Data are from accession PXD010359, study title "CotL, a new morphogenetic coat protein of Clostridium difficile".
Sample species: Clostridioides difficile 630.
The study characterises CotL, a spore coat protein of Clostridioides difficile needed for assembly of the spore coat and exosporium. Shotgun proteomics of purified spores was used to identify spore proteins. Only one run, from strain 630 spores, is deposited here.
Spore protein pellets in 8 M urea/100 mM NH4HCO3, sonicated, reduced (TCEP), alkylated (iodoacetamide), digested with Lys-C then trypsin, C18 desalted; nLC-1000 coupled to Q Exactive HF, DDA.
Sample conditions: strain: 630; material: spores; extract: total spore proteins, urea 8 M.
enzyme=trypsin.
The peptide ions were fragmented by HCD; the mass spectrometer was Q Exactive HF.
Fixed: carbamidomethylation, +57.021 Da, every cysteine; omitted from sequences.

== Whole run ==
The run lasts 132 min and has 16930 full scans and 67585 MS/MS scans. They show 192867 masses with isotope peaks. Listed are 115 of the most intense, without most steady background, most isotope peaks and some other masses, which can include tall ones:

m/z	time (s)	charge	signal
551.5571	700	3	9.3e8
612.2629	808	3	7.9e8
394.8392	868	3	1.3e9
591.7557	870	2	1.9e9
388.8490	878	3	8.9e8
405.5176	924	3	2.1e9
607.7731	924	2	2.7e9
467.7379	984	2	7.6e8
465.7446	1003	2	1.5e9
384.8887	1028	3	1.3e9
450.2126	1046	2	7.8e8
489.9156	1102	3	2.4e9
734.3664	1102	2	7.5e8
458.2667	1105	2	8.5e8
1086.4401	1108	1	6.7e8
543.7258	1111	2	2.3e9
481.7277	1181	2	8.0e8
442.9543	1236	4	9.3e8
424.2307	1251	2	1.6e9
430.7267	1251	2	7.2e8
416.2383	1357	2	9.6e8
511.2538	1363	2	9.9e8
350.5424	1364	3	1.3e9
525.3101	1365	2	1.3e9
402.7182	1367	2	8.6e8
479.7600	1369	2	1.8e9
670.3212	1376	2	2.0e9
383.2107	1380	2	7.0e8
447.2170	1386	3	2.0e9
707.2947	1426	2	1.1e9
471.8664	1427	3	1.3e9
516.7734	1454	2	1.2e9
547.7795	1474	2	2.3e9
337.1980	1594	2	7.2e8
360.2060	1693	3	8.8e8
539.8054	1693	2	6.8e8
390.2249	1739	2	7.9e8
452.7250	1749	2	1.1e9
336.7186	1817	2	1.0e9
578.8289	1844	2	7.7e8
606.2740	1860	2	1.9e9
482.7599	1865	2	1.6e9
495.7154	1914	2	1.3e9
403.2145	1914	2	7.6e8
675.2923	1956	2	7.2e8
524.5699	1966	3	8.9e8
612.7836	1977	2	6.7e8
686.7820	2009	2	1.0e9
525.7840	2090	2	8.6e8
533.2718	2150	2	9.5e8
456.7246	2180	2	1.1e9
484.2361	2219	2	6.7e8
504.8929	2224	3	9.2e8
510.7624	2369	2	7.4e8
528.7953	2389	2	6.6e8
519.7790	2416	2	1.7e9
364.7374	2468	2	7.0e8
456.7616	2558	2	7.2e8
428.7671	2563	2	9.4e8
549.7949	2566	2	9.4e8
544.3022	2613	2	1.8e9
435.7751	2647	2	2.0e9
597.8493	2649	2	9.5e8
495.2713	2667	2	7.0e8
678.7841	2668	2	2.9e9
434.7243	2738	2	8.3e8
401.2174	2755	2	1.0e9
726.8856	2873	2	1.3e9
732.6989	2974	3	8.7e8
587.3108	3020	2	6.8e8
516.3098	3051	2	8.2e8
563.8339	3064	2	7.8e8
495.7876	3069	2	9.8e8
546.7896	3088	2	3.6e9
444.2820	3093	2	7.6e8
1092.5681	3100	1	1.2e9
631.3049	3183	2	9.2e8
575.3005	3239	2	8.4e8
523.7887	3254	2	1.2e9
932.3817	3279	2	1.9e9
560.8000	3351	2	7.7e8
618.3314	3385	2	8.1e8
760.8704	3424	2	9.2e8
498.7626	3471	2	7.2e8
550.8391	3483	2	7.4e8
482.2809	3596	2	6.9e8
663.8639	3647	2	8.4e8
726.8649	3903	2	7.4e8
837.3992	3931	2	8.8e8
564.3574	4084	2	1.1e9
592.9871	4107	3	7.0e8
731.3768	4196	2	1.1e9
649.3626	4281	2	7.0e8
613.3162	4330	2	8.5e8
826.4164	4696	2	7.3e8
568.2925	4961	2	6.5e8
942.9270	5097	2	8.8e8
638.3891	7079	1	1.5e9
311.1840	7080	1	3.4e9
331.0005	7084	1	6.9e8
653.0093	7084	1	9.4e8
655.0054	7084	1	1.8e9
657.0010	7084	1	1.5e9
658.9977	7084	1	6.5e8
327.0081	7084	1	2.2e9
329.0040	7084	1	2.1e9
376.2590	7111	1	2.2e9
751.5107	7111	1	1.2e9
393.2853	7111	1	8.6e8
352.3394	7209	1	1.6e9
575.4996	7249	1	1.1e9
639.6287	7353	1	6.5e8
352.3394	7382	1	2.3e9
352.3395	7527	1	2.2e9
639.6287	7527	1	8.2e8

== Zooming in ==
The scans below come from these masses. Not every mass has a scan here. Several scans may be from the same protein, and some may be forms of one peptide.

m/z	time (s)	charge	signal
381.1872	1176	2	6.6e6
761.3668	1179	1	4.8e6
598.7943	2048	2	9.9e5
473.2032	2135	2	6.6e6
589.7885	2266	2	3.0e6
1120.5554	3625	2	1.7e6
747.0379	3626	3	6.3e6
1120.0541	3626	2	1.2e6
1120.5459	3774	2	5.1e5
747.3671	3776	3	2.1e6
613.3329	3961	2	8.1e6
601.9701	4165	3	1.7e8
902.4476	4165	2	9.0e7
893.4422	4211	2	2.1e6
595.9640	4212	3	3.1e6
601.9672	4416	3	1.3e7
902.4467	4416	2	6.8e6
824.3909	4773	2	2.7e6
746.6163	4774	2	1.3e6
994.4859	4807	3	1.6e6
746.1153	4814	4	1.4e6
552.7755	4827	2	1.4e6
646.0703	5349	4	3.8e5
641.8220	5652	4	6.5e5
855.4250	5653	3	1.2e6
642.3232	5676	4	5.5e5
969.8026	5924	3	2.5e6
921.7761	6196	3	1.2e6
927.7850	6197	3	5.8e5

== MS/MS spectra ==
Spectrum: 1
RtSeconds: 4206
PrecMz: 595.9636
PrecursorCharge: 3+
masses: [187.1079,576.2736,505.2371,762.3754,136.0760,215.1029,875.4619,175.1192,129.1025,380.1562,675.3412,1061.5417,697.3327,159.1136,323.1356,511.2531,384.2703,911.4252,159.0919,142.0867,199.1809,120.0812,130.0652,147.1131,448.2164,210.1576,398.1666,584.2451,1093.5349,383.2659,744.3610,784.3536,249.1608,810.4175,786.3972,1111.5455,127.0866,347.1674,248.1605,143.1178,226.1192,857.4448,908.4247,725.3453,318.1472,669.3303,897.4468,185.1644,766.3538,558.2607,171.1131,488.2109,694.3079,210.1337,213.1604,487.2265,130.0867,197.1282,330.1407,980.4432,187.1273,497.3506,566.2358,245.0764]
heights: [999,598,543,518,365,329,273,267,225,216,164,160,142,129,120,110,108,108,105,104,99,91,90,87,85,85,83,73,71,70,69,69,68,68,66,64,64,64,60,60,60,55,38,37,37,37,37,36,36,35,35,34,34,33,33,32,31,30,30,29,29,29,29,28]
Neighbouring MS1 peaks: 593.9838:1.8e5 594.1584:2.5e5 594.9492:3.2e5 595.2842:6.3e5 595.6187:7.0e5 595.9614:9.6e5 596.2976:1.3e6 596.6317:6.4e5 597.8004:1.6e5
Possible peptides:
- DVIGD[-18.0106]DKWLSVAGTGDR, probability 0.40
- DVIGDD[-18.0106]KWLSVAGTGDR, probability 0.40
The site of the modification is ambiguous.
Fragment ions (top candidate):
y1 175.1192
y3 347.1674
y4 448.2164
y5 505.2371
y6 576.2736
y7 675.3412
y8 762.3754
y9 875.4619
y10 1061.5417
y15++ 786.3972
b2 215.1029
b7 725.3453
b8 911.4252
b10 1111.5455
y3-NH3 330.1407
y5-H2O 487.2265
y5-NH3 488.2109
y6-H2O 558.2607
y8-H2O 744.3610
y9-H2O 857.4448
b10-H2O 1093.5349
a2 187.1079
int. IG-CO 143.1178
int. IG 171.1131
int. VI-CO 185.1644
int. VI 213.1604
int. GD[-18.0106]DK 398.1666
imm(W) 159.0919

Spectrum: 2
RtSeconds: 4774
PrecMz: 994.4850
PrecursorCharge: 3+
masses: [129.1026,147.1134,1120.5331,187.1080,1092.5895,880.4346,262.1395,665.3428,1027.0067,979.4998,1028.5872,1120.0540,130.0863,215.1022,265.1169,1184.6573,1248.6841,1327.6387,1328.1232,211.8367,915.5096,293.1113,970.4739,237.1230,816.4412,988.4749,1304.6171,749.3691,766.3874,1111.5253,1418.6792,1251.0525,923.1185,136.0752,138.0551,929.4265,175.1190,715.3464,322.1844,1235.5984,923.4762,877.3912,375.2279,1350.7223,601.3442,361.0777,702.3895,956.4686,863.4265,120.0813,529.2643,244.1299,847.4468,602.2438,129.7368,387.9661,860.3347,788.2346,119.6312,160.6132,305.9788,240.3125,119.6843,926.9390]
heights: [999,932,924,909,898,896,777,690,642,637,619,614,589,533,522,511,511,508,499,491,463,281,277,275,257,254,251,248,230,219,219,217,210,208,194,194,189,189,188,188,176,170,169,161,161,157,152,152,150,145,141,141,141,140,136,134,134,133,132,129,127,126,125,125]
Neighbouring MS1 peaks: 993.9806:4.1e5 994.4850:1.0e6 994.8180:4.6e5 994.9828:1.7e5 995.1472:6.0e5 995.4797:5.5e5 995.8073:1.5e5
Possible peptides:
- DVIGDDKWLSVAGTGDRGYINSSAEIDK, probability 0.90
Fragment ions:
y1 147.1134
y2 262.1395
y3 375.2279
y7 749.3691
y8 863.4265
y18++ 926.9390
y19++ 970.4739
y20++ 1027.0067
y21++ 1120.0540
y25++ 1327.6387
y26+++ 923.1185
b2 215.1022
b8 929.4265
y1-H2O 129.1026
y1-NH3 130.0863
y2-H2O 244.1299
b10-H2O 1111.5253
a2 187.1080
precursor-H2O+++ 988.4749
imm(Y) 136.0752

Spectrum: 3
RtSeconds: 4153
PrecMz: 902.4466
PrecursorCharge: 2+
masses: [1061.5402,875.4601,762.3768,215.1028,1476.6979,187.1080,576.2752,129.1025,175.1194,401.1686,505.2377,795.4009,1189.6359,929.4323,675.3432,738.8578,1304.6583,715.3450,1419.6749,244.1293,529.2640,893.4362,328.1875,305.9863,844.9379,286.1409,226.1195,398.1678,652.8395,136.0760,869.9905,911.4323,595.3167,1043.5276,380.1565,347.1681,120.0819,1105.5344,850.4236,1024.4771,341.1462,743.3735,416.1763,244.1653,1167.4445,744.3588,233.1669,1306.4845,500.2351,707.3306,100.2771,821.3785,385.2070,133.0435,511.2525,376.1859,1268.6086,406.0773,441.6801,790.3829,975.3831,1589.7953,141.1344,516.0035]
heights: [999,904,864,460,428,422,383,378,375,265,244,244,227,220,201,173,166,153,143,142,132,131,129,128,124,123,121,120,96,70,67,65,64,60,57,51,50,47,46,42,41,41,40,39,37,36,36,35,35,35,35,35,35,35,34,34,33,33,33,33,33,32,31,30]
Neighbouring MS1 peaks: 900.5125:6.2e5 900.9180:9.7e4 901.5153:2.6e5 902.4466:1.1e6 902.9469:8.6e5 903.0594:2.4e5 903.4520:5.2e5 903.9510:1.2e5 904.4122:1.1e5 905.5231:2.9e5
Compared with scan 2, this peptide measures about 1177.55 Da lighter. Shared peaks include scan 2's b2 and b8. Shifted by that mass, divided by the ion's charge: that scan's y25++ to 738.8578 (y14++ here).
Possible peptides:
- DVIGDDKWLSVAGTGDR, probability 0.99
Fragment ions:
y1 175.1194
y3 347.1681
y5 505.2377
y6 576.2752
y7 675.3432
y8 762.3768
y9 875.4601
y10 1061.5402
y11 1189.6359
y11++ 595.3167
y12 1304.6583
y12++ 652.8395
y14 1476.6979
y14++ 738.8578
y15 1589.7953
y15++ 795.4009
y16++ 844.9379
b2 215.1028
b3 328.1875
b4 385.2070
b5 500.2351
b8 929.4323
y8-H2O 744.3588
y10-H2O 1043.5276
b8-H2O 911.4323
a2 187.1080
precursor-H2O++ 893.4362
int. DK 244.1293
int. IGD 286.1409
int. IGDD 401.1686
int. GDDK 416.1763

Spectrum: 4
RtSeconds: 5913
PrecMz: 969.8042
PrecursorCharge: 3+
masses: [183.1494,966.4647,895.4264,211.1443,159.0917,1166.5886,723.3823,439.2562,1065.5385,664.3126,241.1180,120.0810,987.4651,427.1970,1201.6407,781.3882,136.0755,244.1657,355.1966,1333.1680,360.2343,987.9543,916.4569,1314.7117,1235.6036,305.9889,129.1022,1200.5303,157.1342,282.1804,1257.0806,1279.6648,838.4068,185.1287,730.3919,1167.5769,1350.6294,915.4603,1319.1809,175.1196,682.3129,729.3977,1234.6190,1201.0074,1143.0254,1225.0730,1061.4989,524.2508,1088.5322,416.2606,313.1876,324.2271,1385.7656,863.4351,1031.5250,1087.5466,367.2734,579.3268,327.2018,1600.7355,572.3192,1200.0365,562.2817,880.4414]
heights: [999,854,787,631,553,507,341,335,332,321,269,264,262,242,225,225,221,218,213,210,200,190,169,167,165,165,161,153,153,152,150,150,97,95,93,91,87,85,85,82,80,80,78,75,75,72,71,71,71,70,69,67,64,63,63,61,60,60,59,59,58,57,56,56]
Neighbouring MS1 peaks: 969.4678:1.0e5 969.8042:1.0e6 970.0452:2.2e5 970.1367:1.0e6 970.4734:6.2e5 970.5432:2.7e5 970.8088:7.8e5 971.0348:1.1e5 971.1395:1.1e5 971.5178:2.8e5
Possible peptides:
- IAPIIDYFNLM[+15.9949]SYDFTAGETGPN[+0.9840]GRK, probability 0.98
Fragment ions:
y3 360.2343
y5 572.3192
y7 730.3919
y9 916.4569
y11 1088.5322
y12 1235.6036
y13 1350.6294
y15 1600.7355
y18++ 987.9543
y19++ 1061.4989
y20++ 1143.0254
y21++ 1200.5303
y22++ 1257.0806
b2 185.1287
b3 282.1804
y1-H2O 129.1022
y22-CH4SO++ 1225.0730
a2 157.1342
imm(F) 120.0810
imm(Y) 136.0755

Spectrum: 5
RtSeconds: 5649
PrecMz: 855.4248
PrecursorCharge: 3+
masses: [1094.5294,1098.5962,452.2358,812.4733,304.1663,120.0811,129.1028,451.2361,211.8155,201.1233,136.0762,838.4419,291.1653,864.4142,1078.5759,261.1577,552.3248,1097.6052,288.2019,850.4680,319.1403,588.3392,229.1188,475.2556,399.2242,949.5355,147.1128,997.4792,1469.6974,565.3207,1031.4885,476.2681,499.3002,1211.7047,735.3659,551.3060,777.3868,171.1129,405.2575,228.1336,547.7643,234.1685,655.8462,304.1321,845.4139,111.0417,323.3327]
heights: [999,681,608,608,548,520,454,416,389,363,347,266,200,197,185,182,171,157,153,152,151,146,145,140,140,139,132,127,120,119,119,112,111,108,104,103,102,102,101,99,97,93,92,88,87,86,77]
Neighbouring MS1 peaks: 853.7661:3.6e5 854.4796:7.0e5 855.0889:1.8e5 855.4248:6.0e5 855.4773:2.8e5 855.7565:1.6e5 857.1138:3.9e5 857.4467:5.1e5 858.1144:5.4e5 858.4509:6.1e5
Possible peptides:
- VESVEDVVSEGQEVEVYVLDVNK, probability 0.90
Fragment ions:
y1 147.1128
y2 261.1577
y4 475.2556
y5 588.3392
y7 850.4680
y8 949.5355
y9 1078.5759
b2 229.1188
y1-H2O 129.1028
y15-H2O++ 845.4139
a2 201.1233
imm(Y) 136.0762

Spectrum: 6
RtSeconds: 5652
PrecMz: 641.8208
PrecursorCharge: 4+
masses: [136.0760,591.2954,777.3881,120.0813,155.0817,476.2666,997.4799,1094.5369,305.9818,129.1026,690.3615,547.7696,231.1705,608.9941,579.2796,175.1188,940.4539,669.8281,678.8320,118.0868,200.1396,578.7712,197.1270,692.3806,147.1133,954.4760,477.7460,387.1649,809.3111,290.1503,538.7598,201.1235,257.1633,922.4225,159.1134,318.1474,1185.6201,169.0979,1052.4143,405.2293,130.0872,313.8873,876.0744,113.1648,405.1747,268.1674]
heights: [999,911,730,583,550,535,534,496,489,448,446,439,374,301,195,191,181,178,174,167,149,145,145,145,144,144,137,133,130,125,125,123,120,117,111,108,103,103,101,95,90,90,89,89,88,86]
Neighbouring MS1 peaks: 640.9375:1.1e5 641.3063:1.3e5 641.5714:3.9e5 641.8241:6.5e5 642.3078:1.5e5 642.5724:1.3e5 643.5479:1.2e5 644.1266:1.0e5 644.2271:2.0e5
Possible peptides:
- KHQANLFDSDLSLPGYSVDAMVR picked at isotope +1, probability 0.99
Fragment ions:
y1 175.1188
y3 405.2293
y4 476.2666
y5 591.2954
y6 690.3615
y7 777.3881
y8 940.4539
y9 997.4799
y10 1094.5369
y10++ 547.7696
b5++ 290.1503
b6 692.3806
b8 954.4760
b8++ 477.7460
b10++ 578.7712
b12++ 678.8320
y2-NH3 257.1633
y10-H2O++ 538.7598
b12-H2O++ 669.8281
int. PG 155.0817
int. LS 201.1235
int. LPG 268.1674
int. PGY 318.1474
int. PGYS 405.1747
imm(F) 120.0813
imm(Y) 136.0760

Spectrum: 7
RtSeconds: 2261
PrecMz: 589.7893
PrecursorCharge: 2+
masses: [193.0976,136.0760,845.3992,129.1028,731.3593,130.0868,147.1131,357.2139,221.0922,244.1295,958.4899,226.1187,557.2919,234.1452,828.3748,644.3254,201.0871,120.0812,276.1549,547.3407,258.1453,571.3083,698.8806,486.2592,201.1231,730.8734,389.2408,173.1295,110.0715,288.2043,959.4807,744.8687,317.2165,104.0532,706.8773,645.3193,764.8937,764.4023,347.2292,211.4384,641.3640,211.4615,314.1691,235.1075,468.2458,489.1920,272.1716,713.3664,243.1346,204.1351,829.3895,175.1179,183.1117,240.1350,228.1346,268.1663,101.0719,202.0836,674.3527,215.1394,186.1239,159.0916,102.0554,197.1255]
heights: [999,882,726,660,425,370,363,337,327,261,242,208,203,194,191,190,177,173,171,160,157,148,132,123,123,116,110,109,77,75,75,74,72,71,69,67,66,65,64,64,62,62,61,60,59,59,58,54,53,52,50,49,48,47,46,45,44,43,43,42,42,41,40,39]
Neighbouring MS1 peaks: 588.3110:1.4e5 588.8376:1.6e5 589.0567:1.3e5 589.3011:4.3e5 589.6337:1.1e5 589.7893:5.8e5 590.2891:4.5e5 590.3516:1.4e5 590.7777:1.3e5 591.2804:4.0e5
Possible peptides:
- GYINSSAEID[-18.0106]K, probability 0.90
Fragment ions:
y1 147.1131
y2 244.1295
y3 357.2139
y4 486.2592
y5 557.2919
y6 644.3254
y7 731.3593
y8 845.3992
y9 958.4899
b2 221.0922
y1-H2O 129.1028
y1-NH3 130.0868
y2-H2O 226.1187
y4-H2O 468.2458
y8-NH3 828.3748
a2 193.0976
int. AE 201.0871
int. NS 202.0836
int. EI-CO 215.1394
int. IN 228.1346
int. EI 243.1346
int. AEI 314.1691
imm(E) 102.0554
imm(Y) 136.0760

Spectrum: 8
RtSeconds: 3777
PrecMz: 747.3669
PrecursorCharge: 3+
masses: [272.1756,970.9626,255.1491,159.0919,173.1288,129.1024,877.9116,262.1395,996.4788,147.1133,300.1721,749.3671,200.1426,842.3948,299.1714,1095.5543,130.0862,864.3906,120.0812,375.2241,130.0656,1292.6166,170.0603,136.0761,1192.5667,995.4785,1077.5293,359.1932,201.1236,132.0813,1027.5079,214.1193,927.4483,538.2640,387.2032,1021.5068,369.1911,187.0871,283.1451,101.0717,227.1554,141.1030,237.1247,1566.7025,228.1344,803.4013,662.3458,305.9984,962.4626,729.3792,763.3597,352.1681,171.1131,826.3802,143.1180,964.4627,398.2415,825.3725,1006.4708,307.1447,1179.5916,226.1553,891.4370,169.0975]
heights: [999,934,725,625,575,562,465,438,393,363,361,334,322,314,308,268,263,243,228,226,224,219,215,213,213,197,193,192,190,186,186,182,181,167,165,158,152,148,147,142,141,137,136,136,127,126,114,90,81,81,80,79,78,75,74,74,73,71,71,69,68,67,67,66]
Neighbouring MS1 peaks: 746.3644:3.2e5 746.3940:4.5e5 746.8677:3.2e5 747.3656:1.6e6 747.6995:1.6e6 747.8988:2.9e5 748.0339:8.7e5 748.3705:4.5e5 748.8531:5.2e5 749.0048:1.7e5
Against scan 2, the neutral mass is about 741.35 Da lighter. Shared peaks include that scan's y1, y2, y3 and y7.
Possible peptides:
- WLSVAGTGDRGYIN[+0.9840]SSAEIDK, probability 0.99
Fragment ions:
y1 147.1133
y2 262.1395
y3 375.2241
y7 749.3671
y8 864.3906
y14++ 763.3597
y16++ 842.3948
y17++ 877.9116
y18++ 927.4483
y19++ 970.9626
y20++ 1027.5079
b2 300.1721
b3 387.2032
y1-H2O 129.1024
y1-NH3 130.0862
b3-H2O 369.1911
a2 272.1756
int. VA-CO 143.1180
int. VA 171.1131
int. LS-CO 173.1288
int. LS 201.1236
int. VAG 228.1344
imm(Y) 136.0761
imm(W) 159.0919

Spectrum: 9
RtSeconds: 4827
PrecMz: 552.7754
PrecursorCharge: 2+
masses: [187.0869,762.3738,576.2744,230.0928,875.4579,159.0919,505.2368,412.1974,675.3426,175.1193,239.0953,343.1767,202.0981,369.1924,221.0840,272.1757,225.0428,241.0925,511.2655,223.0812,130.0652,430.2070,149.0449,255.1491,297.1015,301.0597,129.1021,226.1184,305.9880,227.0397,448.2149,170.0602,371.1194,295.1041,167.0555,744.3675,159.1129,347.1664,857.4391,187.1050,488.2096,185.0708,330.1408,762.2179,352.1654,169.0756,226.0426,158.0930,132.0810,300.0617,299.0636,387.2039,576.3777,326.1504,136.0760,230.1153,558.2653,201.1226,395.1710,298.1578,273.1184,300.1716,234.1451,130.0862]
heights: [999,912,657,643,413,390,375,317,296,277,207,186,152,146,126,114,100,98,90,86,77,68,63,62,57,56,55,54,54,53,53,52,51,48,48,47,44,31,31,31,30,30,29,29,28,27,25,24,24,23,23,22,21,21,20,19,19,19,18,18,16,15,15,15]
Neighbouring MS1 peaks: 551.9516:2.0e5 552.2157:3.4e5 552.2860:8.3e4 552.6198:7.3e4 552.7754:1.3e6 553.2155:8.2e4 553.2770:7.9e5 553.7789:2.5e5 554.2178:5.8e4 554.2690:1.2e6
Relative to scan 3, the neutral mass is about 699.34 Da lighter. Recurring here: that scan's y1, y3, y5, y6, y7, y8 and y9. Shifted by that mass: that scan's b8 to 230.0928 (b1 here).
Possible peptides:
- [+43.0058]-WLSVAGTGDR, probability 0.85
Fragment ions:
y1 175.1193
y3 347.1664
y4 448.2149
y5 505.2368
y6 576.2744
y7 675.3426
y8 762.3738
y9 875.4579
b1 230.0928
b2 343.1767
b3 430.2070
y1-NH3 158.0930
y2-NH3 273.1184
y3-NH3 330.1408
y5-NH3 488.2096
y6-H2O 558.2653
y8-H2O 744.3675
b3-H2O 412.1974
b4-H2O 511.2655
a1 202.0981
int. LS 201.1226
int. AGT 230.1153
imm(W) 159.0919

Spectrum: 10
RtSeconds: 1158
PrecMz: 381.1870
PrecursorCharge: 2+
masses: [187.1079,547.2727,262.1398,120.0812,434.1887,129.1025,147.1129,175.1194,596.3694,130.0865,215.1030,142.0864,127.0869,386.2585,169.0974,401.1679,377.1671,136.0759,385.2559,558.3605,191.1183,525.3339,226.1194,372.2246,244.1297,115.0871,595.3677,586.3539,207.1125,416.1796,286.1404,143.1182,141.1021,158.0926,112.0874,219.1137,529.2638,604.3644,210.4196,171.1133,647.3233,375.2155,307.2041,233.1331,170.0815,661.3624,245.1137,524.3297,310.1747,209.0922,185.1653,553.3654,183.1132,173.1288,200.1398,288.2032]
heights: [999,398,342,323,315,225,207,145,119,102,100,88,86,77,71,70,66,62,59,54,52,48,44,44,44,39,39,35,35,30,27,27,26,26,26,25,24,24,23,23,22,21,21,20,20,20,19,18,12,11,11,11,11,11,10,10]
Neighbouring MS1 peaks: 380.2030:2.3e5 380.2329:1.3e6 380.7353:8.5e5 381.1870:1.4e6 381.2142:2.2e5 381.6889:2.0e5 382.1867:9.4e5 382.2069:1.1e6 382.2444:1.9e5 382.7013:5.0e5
Relative to scan 3, this peptide measures about 1042.52 Da lighter. Shared peaks include scan 3's b2. Shifted by that mass: scan 3's y11 to 147.1129 (y1 here), y12 to 262.1398 (y2 here), y14 to 434.1887 (y4 here), y15 to 547.2727 (y5 here).
Possible peptides:
- DVIGDDK, probability 0.90
Fragment ions:
y1 147.1129
y2 262.1398
y3 377.1671
y4 434.1887
y5 547.2727
b2 215.1030
y1-H2O 129.1025
y1-NH3 130.0865
y2-H2O 244.1297
y2-NH3 245.1137
y4-H2O 416.1796
y5-H2O 529.2638
b3-H2O 310.1747
a2 187.1079
int. IG-CO 143.1182
int. IG 171.1133
int. IGD 286.1404
int. IGDD 401.1679

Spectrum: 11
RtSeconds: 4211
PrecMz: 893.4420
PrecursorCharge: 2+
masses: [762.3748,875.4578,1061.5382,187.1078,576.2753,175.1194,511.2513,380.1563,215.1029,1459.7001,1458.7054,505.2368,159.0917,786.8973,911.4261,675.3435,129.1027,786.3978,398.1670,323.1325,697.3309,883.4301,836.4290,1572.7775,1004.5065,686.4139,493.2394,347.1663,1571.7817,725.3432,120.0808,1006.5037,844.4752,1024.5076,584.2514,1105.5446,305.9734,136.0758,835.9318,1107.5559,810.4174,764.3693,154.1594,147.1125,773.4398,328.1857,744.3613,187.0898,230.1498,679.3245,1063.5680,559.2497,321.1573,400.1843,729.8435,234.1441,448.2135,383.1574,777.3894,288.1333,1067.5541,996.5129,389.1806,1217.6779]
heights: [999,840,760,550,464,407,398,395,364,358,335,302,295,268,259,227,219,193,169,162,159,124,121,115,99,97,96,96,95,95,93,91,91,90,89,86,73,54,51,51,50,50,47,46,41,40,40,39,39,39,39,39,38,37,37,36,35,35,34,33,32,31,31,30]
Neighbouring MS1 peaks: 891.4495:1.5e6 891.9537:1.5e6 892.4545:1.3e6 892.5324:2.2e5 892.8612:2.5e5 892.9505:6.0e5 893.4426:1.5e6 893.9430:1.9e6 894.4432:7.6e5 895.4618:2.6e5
Possible peptides:
- DVIGD[-18.0106]DKWLSVAGTGDR, probability 0.45
- DVIGDD[-18.0106]KWLSVAGTGDR, probability 0.45
The site of the modification is ambiguous.
Fragment ions (top candidate):
y1 175.1194
y3 347.1663
y4 448.2135
y5 505.2368
y6 576.2753
y7 675.3435
y8 762.3748
y9 875.4578
y10 1061.5382
y14 1458.7054
y14++ 729.8435
y15 1571.7817
y15++ 786.3978
y16++ 835.9318
b2 215.1029
b3 328.1857
b7 725.3432
b8 911.4261
b9 1024.5076
y6-NH3 559.2497
y8-H2O 744.3613
y15-H2O++ 777.3894
b9-H2O 1006.5037
a2 187.1078
a8 883.4301
a9 996.5129
int. IGD[-18.0106]D 383.1574
int. GD[-18.0106]DK 398.1670
imm(W) 159.0917
y15++ 13C 786.8973
y14 13C 1459.7001
y15 13C 1572.7775

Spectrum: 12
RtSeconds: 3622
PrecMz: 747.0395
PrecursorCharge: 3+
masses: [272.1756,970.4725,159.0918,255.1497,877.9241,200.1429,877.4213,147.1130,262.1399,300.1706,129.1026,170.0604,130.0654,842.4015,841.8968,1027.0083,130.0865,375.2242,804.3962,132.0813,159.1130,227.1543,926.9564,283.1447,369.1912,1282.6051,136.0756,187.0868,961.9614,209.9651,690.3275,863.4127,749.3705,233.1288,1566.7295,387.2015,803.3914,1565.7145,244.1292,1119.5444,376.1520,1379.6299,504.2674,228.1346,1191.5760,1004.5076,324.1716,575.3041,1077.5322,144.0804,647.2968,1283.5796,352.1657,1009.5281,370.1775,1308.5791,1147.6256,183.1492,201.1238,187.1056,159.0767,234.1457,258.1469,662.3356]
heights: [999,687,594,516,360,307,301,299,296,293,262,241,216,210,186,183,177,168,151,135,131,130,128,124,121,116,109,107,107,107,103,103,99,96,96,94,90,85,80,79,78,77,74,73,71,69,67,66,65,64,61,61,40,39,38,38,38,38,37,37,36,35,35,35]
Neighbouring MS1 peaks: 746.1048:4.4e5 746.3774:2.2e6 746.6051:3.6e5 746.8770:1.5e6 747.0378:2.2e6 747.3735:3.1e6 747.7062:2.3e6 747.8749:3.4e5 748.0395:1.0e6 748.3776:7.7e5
Relative to scan 8, this peptide measures about 0.98 Da lighter. The peaks in common include that scan's b2, b3, y1, y2, y3 and y7. Shifted by that mass, divided by the ion's charge: scan 8's y8 to 863.4127, y16++ to 841.8968, y17++ to 877.4213, y18++ to 926.9564, y19++ to 970.4725.
Possible peptides:
- WLSVAGTGDRGYINSSAEIDK, probability 0.99
Fragment ions:
y1 147.1130
y2 262.1399
y3 375.2242
y4 504.2674
y5 575.3041
y6 662.3356
y7 749.3705
y8 863.4127
y16++ 841.8968
y17++ 877.4213
y18++ 926.9564
y19++ 970.4725
y20++ 1027.0083
b2 300.1706
b3 387.2015
y1-H2O 129.1026
y1-NH3 130.0865
y2-H2O 244.1292
y19-NH3++ 961.9614
b3-H2O 369.1912
a2 272.1756
int. GT 159.0767
int. LS 201.1238
int. IN 228.1346
int. SVA 258.1469
imm(Y) 136.0756
imm(W) 159.0918
y16++ 13C 842.4015
y17++ 13C 877.9241

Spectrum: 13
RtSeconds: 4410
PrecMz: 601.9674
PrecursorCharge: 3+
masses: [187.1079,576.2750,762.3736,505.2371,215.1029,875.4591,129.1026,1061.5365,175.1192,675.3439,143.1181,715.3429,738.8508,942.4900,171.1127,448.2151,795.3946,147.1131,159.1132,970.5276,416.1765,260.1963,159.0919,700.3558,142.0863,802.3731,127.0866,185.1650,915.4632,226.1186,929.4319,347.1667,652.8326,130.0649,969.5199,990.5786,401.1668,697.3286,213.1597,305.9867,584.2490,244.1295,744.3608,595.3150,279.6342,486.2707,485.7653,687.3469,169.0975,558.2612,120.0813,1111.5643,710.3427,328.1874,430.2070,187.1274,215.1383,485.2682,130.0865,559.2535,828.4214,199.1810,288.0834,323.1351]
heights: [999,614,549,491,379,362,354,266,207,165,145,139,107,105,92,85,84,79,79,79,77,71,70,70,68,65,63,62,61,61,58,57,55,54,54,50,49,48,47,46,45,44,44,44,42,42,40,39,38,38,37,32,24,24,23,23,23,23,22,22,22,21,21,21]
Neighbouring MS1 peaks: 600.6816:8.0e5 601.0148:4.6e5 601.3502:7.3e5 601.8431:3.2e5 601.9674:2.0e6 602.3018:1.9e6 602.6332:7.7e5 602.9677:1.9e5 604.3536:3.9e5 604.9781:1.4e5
The same neutral mass as scan 3, at another charge, but 4 min later. Recurring here: scan 3's y7, y8, y9, y10, y11++, y12++, y14++ and y15++.
Possible peptides:
- DVIGDDKWLSVAGTGDR, probability 0.99
Fragment ions:
y1 175.1192
y3 347.1667
y4 448.2151
y5 505.2371
y6 576.2750
y7 675.3439
y8 762.3736
y9 875.4591
y10 1061.5365
y11++ 595.3150
y12++ 652.8326
y13++ 710.3427
y14++ 738.8508
y15++ 795.3946
b2 215.1029
b3 328.1874
b8 929.4319
y4-H2O 430.2070
y6-H2O 558.2612
y6-NH3 559.2535
y6-H2O++ 279.6342
y8-H2O 744.3608
a2 187.1079
int. IG-CO 143.1181
int. IG 171.1127
int. VI-CO 185.1650
int. VI 213.1597
int. DK 244.1295
int. GDD 288.0834
int. IGDD 401.1668
int. GDDK 416.1765
int. WLSV 486.2707
imm(W) 159.0919

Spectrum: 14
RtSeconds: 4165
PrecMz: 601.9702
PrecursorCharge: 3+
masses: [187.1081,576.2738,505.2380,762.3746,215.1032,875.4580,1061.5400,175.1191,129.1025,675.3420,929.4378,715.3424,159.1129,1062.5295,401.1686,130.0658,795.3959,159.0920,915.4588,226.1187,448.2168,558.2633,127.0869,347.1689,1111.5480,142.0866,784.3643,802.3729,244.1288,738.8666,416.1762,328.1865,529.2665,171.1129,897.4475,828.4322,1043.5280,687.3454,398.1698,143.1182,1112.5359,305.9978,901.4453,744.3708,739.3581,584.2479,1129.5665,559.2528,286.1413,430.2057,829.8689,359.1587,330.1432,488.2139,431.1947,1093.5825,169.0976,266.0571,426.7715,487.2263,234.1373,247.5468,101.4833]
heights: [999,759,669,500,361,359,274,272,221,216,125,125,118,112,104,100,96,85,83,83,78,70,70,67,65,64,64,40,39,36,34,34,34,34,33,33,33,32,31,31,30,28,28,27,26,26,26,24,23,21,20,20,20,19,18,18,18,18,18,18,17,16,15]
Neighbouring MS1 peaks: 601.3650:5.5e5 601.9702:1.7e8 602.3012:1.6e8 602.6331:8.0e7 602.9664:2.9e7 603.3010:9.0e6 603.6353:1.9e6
The same precursor as scan 13, but 4 min earlier. Shared peaks include scan 13's y5, y6, y7, y8, y9, y10, y14++ and y15++.
Possible peptides:
- DVIGDDKWLSVAGTGDR, probability 0.99
Fragment ions:
y1 175.1191
y3 347.1689
y4 448.2168
y5 505.2380
y6 576.2738
y7 675.3420
y8 762.3746
y9 875.4580
y10 1061.5400
y14++ 738.8666
y15++ 795.3959
b2 215.1032
b3 328.1865
b8 929.4378
b10 1129.5665
y3-NH3 330.1432
y4-H2O 430.2057
y4-NH3 431.1947
y5-H2O 487.2263
y5-NH3 488.2139
y6-H2O 558.2633
y6-NH3 559.2528
y8-H2O 744.3708
y10-H2O 1043.5280
b10-H2O 1111.5480
b10-NH3 1112.5359
a2 187.1081
a8 901.4453
int. IG-CO 143.1182
int. IG 171.1129
int. DK 244.1288
int. IGD 286.1413
int. DDK 359.1587
int. IGDD 401.1686
int. GDDK 416.1762
imm(W) 159.0920

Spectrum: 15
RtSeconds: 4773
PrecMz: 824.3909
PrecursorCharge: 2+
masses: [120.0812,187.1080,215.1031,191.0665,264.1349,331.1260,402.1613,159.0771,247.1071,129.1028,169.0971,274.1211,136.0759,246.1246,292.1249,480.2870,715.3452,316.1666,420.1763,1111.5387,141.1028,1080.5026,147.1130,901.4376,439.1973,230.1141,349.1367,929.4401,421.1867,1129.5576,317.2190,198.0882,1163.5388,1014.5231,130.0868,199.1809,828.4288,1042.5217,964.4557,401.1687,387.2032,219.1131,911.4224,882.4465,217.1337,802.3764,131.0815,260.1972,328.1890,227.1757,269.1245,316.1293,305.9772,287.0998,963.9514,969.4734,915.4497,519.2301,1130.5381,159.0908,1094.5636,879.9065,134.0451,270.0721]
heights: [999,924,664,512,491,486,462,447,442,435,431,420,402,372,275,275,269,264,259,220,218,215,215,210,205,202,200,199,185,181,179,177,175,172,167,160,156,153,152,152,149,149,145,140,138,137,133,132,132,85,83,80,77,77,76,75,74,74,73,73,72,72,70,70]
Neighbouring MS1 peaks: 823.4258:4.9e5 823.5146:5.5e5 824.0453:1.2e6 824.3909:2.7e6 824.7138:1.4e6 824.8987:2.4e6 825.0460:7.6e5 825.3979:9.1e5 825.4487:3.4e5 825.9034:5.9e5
Against scan 3, the neutral mass is about 156.11 Da lighter. Recurring here: that scan's b2, b3 and b8.
Possible peptides:
- DVIGDDKWLSVAGTGD, probability 0.90
Fragment ions:
y1 134.0451
y2 191.0665
y4 349.1367
y5 420.1763
b2 215.1031
b3 328.1890
b8 929.4401
b9 1042.5217
b10 1129.5576
y4-H2O 331.1260
y5-H2O 402.1613
y11-H2O 1130.5381
b8-H2O 911.4224
b10-H2O 1111.5387
a2 187.1080
a9 1014.5231
int. AGT 230.1141
int. WLS 387.2032
int. IGDD 401.1687
imm(W) 159.0908

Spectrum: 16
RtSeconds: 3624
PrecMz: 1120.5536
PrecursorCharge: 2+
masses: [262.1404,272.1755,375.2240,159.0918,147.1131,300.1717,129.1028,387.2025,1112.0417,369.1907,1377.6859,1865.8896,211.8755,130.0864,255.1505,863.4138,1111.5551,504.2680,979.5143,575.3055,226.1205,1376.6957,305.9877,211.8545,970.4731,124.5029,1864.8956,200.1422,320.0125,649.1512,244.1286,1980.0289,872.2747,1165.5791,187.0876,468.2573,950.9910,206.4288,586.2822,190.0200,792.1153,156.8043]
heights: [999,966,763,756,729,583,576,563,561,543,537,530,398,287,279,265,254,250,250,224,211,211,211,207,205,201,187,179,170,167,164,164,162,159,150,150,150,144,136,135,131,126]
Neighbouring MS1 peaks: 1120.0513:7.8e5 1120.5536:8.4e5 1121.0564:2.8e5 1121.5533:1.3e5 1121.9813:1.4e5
Possible peptides:
- WLSVAGTGDRGYINSSAEIDK picked at isotope +1, probability 0.90
Fragment ions:
y1 147.1131
y2 262.1404
y3 375.2240
y4 504.2680
y5 575.3055
y8 863.4138
y19++ 970.4731
b2 300.1717
b3 387.2025
b13 1376.6957
b18 1864.8956
y1-H2O 129.1028
y1-NH3 130.0864
y2-H2O 244.1286
b3-H2O 369.1907
b4-H2O 468.2573
a2 272.1755
imm(W) 159.0918
b18 13C 1865.8896

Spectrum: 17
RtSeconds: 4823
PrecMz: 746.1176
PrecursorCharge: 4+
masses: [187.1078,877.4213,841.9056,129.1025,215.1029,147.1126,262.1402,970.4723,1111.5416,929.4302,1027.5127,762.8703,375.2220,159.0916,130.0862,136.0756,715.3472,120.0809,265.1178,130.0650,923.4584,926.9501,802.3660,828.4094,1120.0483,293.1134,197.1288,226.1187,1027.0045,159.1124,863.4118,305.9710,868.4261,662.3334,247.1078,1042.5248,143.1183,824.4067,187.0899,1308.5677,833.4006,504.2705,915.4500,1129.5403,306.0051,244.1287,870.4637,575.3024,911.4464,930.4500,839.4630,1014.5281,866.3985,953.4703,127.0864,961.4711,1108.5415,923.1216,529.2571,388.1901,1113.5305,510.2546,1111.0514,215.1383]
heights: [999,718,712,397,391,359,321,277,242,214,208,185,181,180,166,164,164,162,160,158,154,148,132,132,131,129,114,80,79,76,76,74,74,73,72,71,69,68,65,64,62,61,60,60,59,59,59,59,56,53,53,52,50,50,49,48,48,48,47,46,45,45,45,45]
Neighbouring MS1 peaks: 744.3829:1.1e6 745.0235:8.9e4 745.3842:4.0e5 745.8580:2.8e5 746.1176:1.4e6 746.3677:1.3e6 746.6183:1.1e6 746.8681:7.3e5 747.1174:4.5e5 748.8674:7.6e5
The same neutral mass as scan 2, in a different charge state. The peaks in common include scan 2's y2, y3, y8, y18++, y19++, y20++, y21++ and y26+++.
Possible peptides:
- DVIGDDKWLSVAGTGDRGYINSSAEIDK, probability 0.99
Fragment ions:
y1 147.1126
y2 262.1402
y3 375.2220
y4 504.2705
y5 575.3024
y6 662.3334
y8 863.4118
y14++ 762.8703
y16++ 841.9056
y17++ 877.4213
y18++ 926.9501
y19++ 970.4723
y20++ 1027.0045
y21++ 1120.0483
y26+++ 923.1216
b2 215.1029
b8 929.4302
b9 1042.5248
b10 1129.5403
y1-H2O 129.1025
y1-NH3 130.0862
y2-H2O 244.1287
y16-NH3++ 833.4006
y17-H2O++ 868.4261
y19-H2O++ 961.4711
y21-H2O++ 1111.0514
b10-H2O 1111.5416
b21-NH3++ 1108.5415
a2 187.1078
a9 1014.5281
imm(Y) 136.0756
imm(W) 159.0916
y26+++ 13C 923.4584

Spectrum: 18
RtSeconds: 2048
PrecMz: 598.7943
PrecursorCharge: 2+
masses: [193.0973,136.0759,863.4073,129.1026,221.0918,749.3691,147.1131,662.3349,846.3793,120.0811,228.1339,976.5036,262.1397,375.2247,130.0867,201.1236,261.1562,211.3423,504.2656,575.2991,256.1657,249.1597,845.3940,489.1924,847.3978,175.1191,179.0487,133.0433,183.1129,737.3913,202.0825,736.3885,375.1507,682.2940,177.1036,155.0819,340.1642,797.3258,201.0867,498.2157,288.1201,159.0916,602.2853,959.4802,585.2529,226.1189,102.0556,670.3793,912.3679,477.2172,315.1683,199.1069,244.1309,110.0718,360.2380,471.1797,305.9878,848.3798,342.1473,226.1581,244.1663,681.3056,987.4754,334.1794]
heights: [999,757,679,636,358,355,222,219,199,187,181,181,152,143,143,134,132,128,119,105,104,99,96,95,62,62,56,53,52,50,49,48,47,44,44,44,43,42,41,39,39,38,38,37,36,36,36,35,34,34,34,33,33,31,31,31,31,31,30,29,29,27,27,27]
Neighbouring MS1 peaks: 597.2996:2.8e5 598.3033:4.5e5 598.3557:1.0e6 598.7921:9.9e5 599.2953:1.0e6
Relative to scan 7, this peptide measures about 18.01 Da heavier. Shared peaks include scan 7's b2 and y1. Moved by the same mass: that scan's y2 to 262.1397, y3 to 375.2247, y4 to 504.2656, y5 to 575.2991, y6 to 662.3349.
Possible peptides:
- GYINSSAEIDK, probability 0.99
Fragment ions:
y1 147.1131
y2 262.1397
y3 375.2247
y4 504.2656
y5 575.2991
y6 662.3349
y7 749.3691
y8 863.4073
y9 976.5036
b2 221.0918
b3 334.1794
y1-H2O 129.1026
y1-NH3 130.0867
y2-H2O 244.1309
y8-H2O 845.3940
y8-NH3 846.3793
y9-NH3 959.4802
a2 193.0973
int. AE 201.0867
int. NS 202.0825
int. IN 228.1339
int. SAE 288.1201
int. INS 315.1683
int. SSAE 375.1507
imm(E) 102.0556
imm(Y) 136.0759

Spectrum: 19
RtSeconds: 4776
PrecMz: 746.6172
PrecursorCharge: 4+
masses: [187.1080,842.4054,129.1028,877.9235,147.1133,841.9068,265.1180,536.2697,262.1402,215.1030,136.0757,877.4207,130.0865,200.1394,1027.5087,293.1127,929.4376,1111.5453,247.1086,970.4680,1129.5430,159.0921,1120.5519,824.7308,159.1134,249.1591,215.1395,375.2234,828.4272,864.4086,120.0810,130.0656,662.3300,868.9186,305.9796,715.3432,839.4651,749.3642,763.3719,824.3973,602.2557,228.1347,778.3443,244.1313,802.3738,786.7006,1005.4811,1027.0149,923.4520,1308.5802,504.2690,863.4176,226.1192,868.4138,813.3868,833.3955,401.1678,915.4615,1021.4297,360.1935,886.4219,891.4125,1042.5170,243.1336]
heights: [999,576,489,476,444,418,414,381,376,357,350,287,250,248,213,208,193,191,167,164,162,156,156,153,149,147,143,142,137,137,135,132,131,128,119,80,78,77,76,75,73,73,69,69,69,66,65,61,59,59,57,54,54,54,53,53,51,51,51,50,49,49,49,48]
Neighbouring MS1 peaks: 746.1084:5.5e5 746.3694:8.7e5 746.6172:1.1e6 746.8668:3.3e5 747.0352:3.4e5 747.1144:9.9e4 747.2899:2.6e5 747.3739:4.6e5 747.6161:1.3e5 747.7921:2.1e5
Possible peptides:
- DVIGDDKWLSVAGTGDRGYINSSAEIDK picked at isotope +2, probability 0.98
Fragment ions:
y1 147.1133
y2 262.1402
y3 375.2234
y4 504.2690
y6 662.3300
y7 749.3642
y8 863.4176
y15++ 813.3868
y16++ 841.9068
y17++ 877.4207
y19++ 970.4680
y20++ 1027.0149
b2 215.1030
b8 929.4376
b9 1042.5170
b10 1129.5430
y1-H2O 129.1028
y1-NH3 130.0865
y2-H2O 244.1313
y16-NH3++ 833.3955
y17-H2O++ 868.4138
y17-NH3++ 868.9186
b10-H2O 1111.5453
a2 187.1080
int. IN-CO 200.1394
int. EI-CO 215.1395
int. IN 228.1347
int. EI 243.1336
int. IGDD 401.1678
imm(Y) 136.0757
imm(W) 159.0921
y16++ 13C 842.4054
y17++ 13C 877.9235
y20++ 13C 1027.5087

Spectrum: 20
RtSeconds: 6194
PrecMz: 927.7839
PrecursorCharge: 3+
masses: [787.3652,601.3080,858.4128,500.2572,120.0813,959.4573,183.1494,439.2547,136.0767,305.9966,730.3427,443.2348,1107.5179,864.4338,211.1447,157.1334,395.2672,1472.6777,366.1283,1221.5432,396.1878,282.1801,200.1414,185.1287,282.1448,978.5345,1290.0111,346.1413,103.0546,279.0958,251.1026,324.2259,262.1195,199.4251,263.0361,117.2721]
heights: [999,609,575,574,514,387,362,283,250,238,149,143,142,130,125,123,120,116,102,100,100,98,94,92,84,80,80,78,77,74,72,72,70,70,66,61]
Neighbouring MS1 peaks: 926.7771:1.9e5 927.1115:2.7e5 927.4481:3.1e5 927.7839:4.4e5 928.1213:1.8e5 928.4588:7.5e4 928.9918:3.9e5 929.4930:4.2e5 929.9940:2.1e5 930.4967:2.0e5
Possible peptides:
- IAPIIDYFNLM[+15.9949]SYDFTAGETGPNGR picked at isotope +3, probability 0.85
Fragment ions:
y4 443.2348
y5 500.2572
y6 601.3080
y7 730.3427
y8 787.3652
y9 858.4128
y10 959.4573
y12 1221.5432
b2 185.1287
b3 282.1801
b4 395.2672
a2 157.1334
int. PI-CO 183.1494
int. PI 211.1447
int. SY 251.1026
int. FN 262.1195
int. DY 279.0958
int. PII 324.2259
int. SYD 366.1283
int. PIID 439.2547
imm(F) 120.0813
imm(Y) 136.0767

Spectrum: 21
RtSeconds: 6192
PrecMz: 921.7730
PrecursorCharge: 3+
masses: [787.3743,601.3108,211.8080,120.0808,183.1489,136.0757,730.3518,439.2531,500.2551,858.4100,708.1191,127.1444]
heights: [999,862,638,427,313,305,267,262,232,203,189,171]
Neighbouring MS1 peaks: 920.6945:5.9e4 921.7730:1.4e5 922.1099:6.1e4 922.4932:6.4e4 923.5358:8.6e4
Possible peptides:
- IAPIIDYFNLMSYDFTAGETGPNGR picked at isotope +1, probability 0.35
- IAPIIDYFN[+0.9840]LMSYDFTAGETGPNGR, probability 0.20
The 1 Da shift has two readings: isotope or deamidation.
Fragment ions (top candidate):
y5 500.2551
y6 601.3108
y7 730.3518
y8 787.3743
y9 858.4100
imm(F) 120.0808
imm(Y) 136.0757

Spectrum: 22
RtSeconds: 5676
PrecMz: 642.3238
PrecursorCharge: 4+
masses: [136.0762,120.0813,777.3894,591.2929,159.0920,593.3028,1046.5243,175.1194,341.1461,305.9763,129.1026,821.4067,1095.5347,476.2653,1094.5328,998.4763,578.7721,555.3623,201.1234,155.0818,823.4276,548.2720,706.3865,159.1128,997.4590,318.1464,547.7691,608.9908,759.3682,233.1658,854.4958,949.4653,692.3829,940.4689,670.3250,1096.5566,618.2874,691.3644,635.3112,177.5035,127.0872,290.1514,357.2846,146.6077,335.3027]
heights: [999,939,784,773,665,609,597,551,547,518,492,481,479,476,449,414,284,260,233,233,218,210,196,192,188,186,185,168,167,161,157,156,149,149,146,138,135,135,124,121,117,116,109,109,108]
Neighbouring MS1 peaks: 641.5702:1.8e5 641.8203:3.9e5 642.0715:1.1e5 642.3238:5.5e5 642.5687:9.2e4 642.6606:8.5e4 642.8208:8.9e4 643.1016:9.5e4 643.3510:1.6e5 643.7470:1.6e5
Possible peptides:
- KHQANLFDSDLSLPGYSVDAMVR picked at isotope +3, probability 0.99
Fragment ions:
y1 175.1194
y4 476.2653
y5 591.2929
y7 777.3894
y8 940.4689
y10 1094.5328
y10++ 547.7691
b5++ 290.1514
b6 692.3829
b10++ 578.7721
b11++ 635.3112
y7-H2O 759.3682
b12-NH3++ 670.3250
int. PG-CO 127.0872
int. PG 155.0818
int. LS 201.1234
int. PGY 318.1464
imm(F) 120.0813
imm(Y) 136.0762
y10++ 13C 548.2720
y10 13C 1095.5347

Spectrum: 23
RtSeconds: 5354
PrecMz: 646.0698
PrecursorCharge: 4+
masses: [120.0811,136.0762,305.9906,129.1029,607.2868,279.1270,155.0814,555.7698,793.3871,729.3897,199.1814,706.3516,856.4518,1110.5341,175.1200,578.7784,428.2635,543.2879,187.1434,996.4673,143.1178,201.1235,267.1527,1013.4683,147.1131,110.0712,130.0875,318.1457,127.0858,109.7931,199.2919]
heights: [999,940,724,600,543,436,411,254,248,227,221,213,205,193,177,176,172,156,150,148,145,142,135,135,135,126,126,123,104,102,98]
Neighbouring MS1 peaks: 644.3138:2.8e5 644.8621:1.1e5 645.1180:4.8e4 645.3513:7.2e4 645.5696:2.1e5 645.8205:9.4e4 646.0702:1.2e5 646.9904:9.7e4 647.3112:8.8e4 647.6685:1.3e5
Possible peptides:
- KHQANLFDSDLSLPGYSVDAM[+15.9949]VR picked at isotope +2, probability 0.90
Fragment ions:
y1 175.1200
y5 607.2868
y6 706.3516
y7 793.3871
y9 1013.4683
y10 1110.5341
y10++ 555.7698
b10++ 578.7784
y4-CH4SO 428.2635
y5-CH4SO 543.2879
y7-CH4SO 729.3897
int. PG-CO 127.0858
int. PG 155.0814
int. LS 201.1235
int. PGY 318.1457
imm(H) 110.0712
imm(F) 120.0811
imm(Y) 136.0762

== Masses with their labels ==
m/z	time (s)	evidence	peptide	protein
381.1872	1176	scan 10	DVIGDDK	cotE
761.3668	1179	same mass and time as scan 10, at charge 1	DVIGDDK	cotE
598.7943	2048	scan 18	GYINSSAEIDK	cotE
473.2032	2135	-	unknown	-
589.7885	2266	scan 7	GYINSSAEID[-18.0106]K	cotE
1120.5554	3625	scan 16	WLSVAGTGDRGYINSSAEIDK picked at isotope +1	cotE
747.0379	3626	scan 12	WLSVAGTGDRGYINSSAEIDK	cotE
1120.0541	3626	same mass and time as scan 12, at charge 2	WLSVAGTGDRGYINSSAEIDK	cotE
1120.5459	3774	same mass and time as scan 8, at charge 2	WLSVAGTGDRGYIN[+0.9840]SSAEIDK	cotE
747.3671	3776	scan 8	WLSVAGTGDRGYIN[+0.9840]SSAEIDK	cotE
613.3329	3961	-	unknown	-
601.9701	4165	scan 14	DVIGDDKWLSVAGTGDR	cotE
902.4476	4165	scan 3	DVIGDDKWLSVAGTGDR	cotE
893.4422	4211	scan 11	DVIGD[-18.0106]DKWLSVAGTGDR (site uncertain)	cotE
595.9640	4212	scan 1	DVIGD[-18.0106]DKWLSVAGTGDR (site uncertain)	cotE
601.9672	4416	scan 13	DVIGDDKWLSVAGTGDR	cotE
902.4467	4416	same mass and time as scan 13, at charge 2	DVIGDDKWLSVAGTGDR	cotE
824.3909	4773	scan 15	DVIGDDKWLSVAGTGD	cotE
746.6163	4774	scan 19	DVIGDDKWLSVAGTGDRGYINSSAEIDK picked at isotope +2	cotE
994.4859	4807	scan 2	DVIGDDKWLSVAGTGDRGYINSSAEIDK	cotE
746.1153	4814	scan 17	DVIGDDKWLSVAGTGDRGYINSSAEIDK	cotE
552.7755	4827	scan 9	[+43.0058]-WLSVAGTGDR	cotE
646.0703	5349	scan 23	KHQANLFDSDLSLPGYSVDAM[+15.9949]VR picked at isotope +2	cotE
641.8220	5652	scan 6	KHQANLFDSDLSLPGYSVDAMVR picked at isotope +1	cotE
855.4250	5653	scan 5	VESVEDVVSEGQEVEVYVLDVNK	-
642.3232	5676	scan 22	KHQANLFDSDLSLPGYSVDAMVR picked at isotope +3	cotE
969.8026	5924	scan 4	IAPIIDYFNLM[+15.9949]SYDFTAGETGPN[+0.9840]GRK	cotE
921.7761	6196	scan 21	IAPIIDYFNLMSYDFTAGETGPNGR picked at isotope +1 (only a guess)	cotE, if the peptide is right
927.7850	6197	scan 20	IAPIIDYFNLM[+15.9949]SYDFTAGETGPNGR picked at isotope +3	cotE

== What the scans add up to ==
- Scans 1, 2, 3, 4, 6, 7, 8, 9, 10, 11, 12, 13, 14, 15, 16, 17, 18, 19, 20, 22 and 23: 10 peptides of Peroxiredoxin (cotE, Q18BV5). These scans cover residues 512-587 of its 712 residues. Scan 21 may belong here too.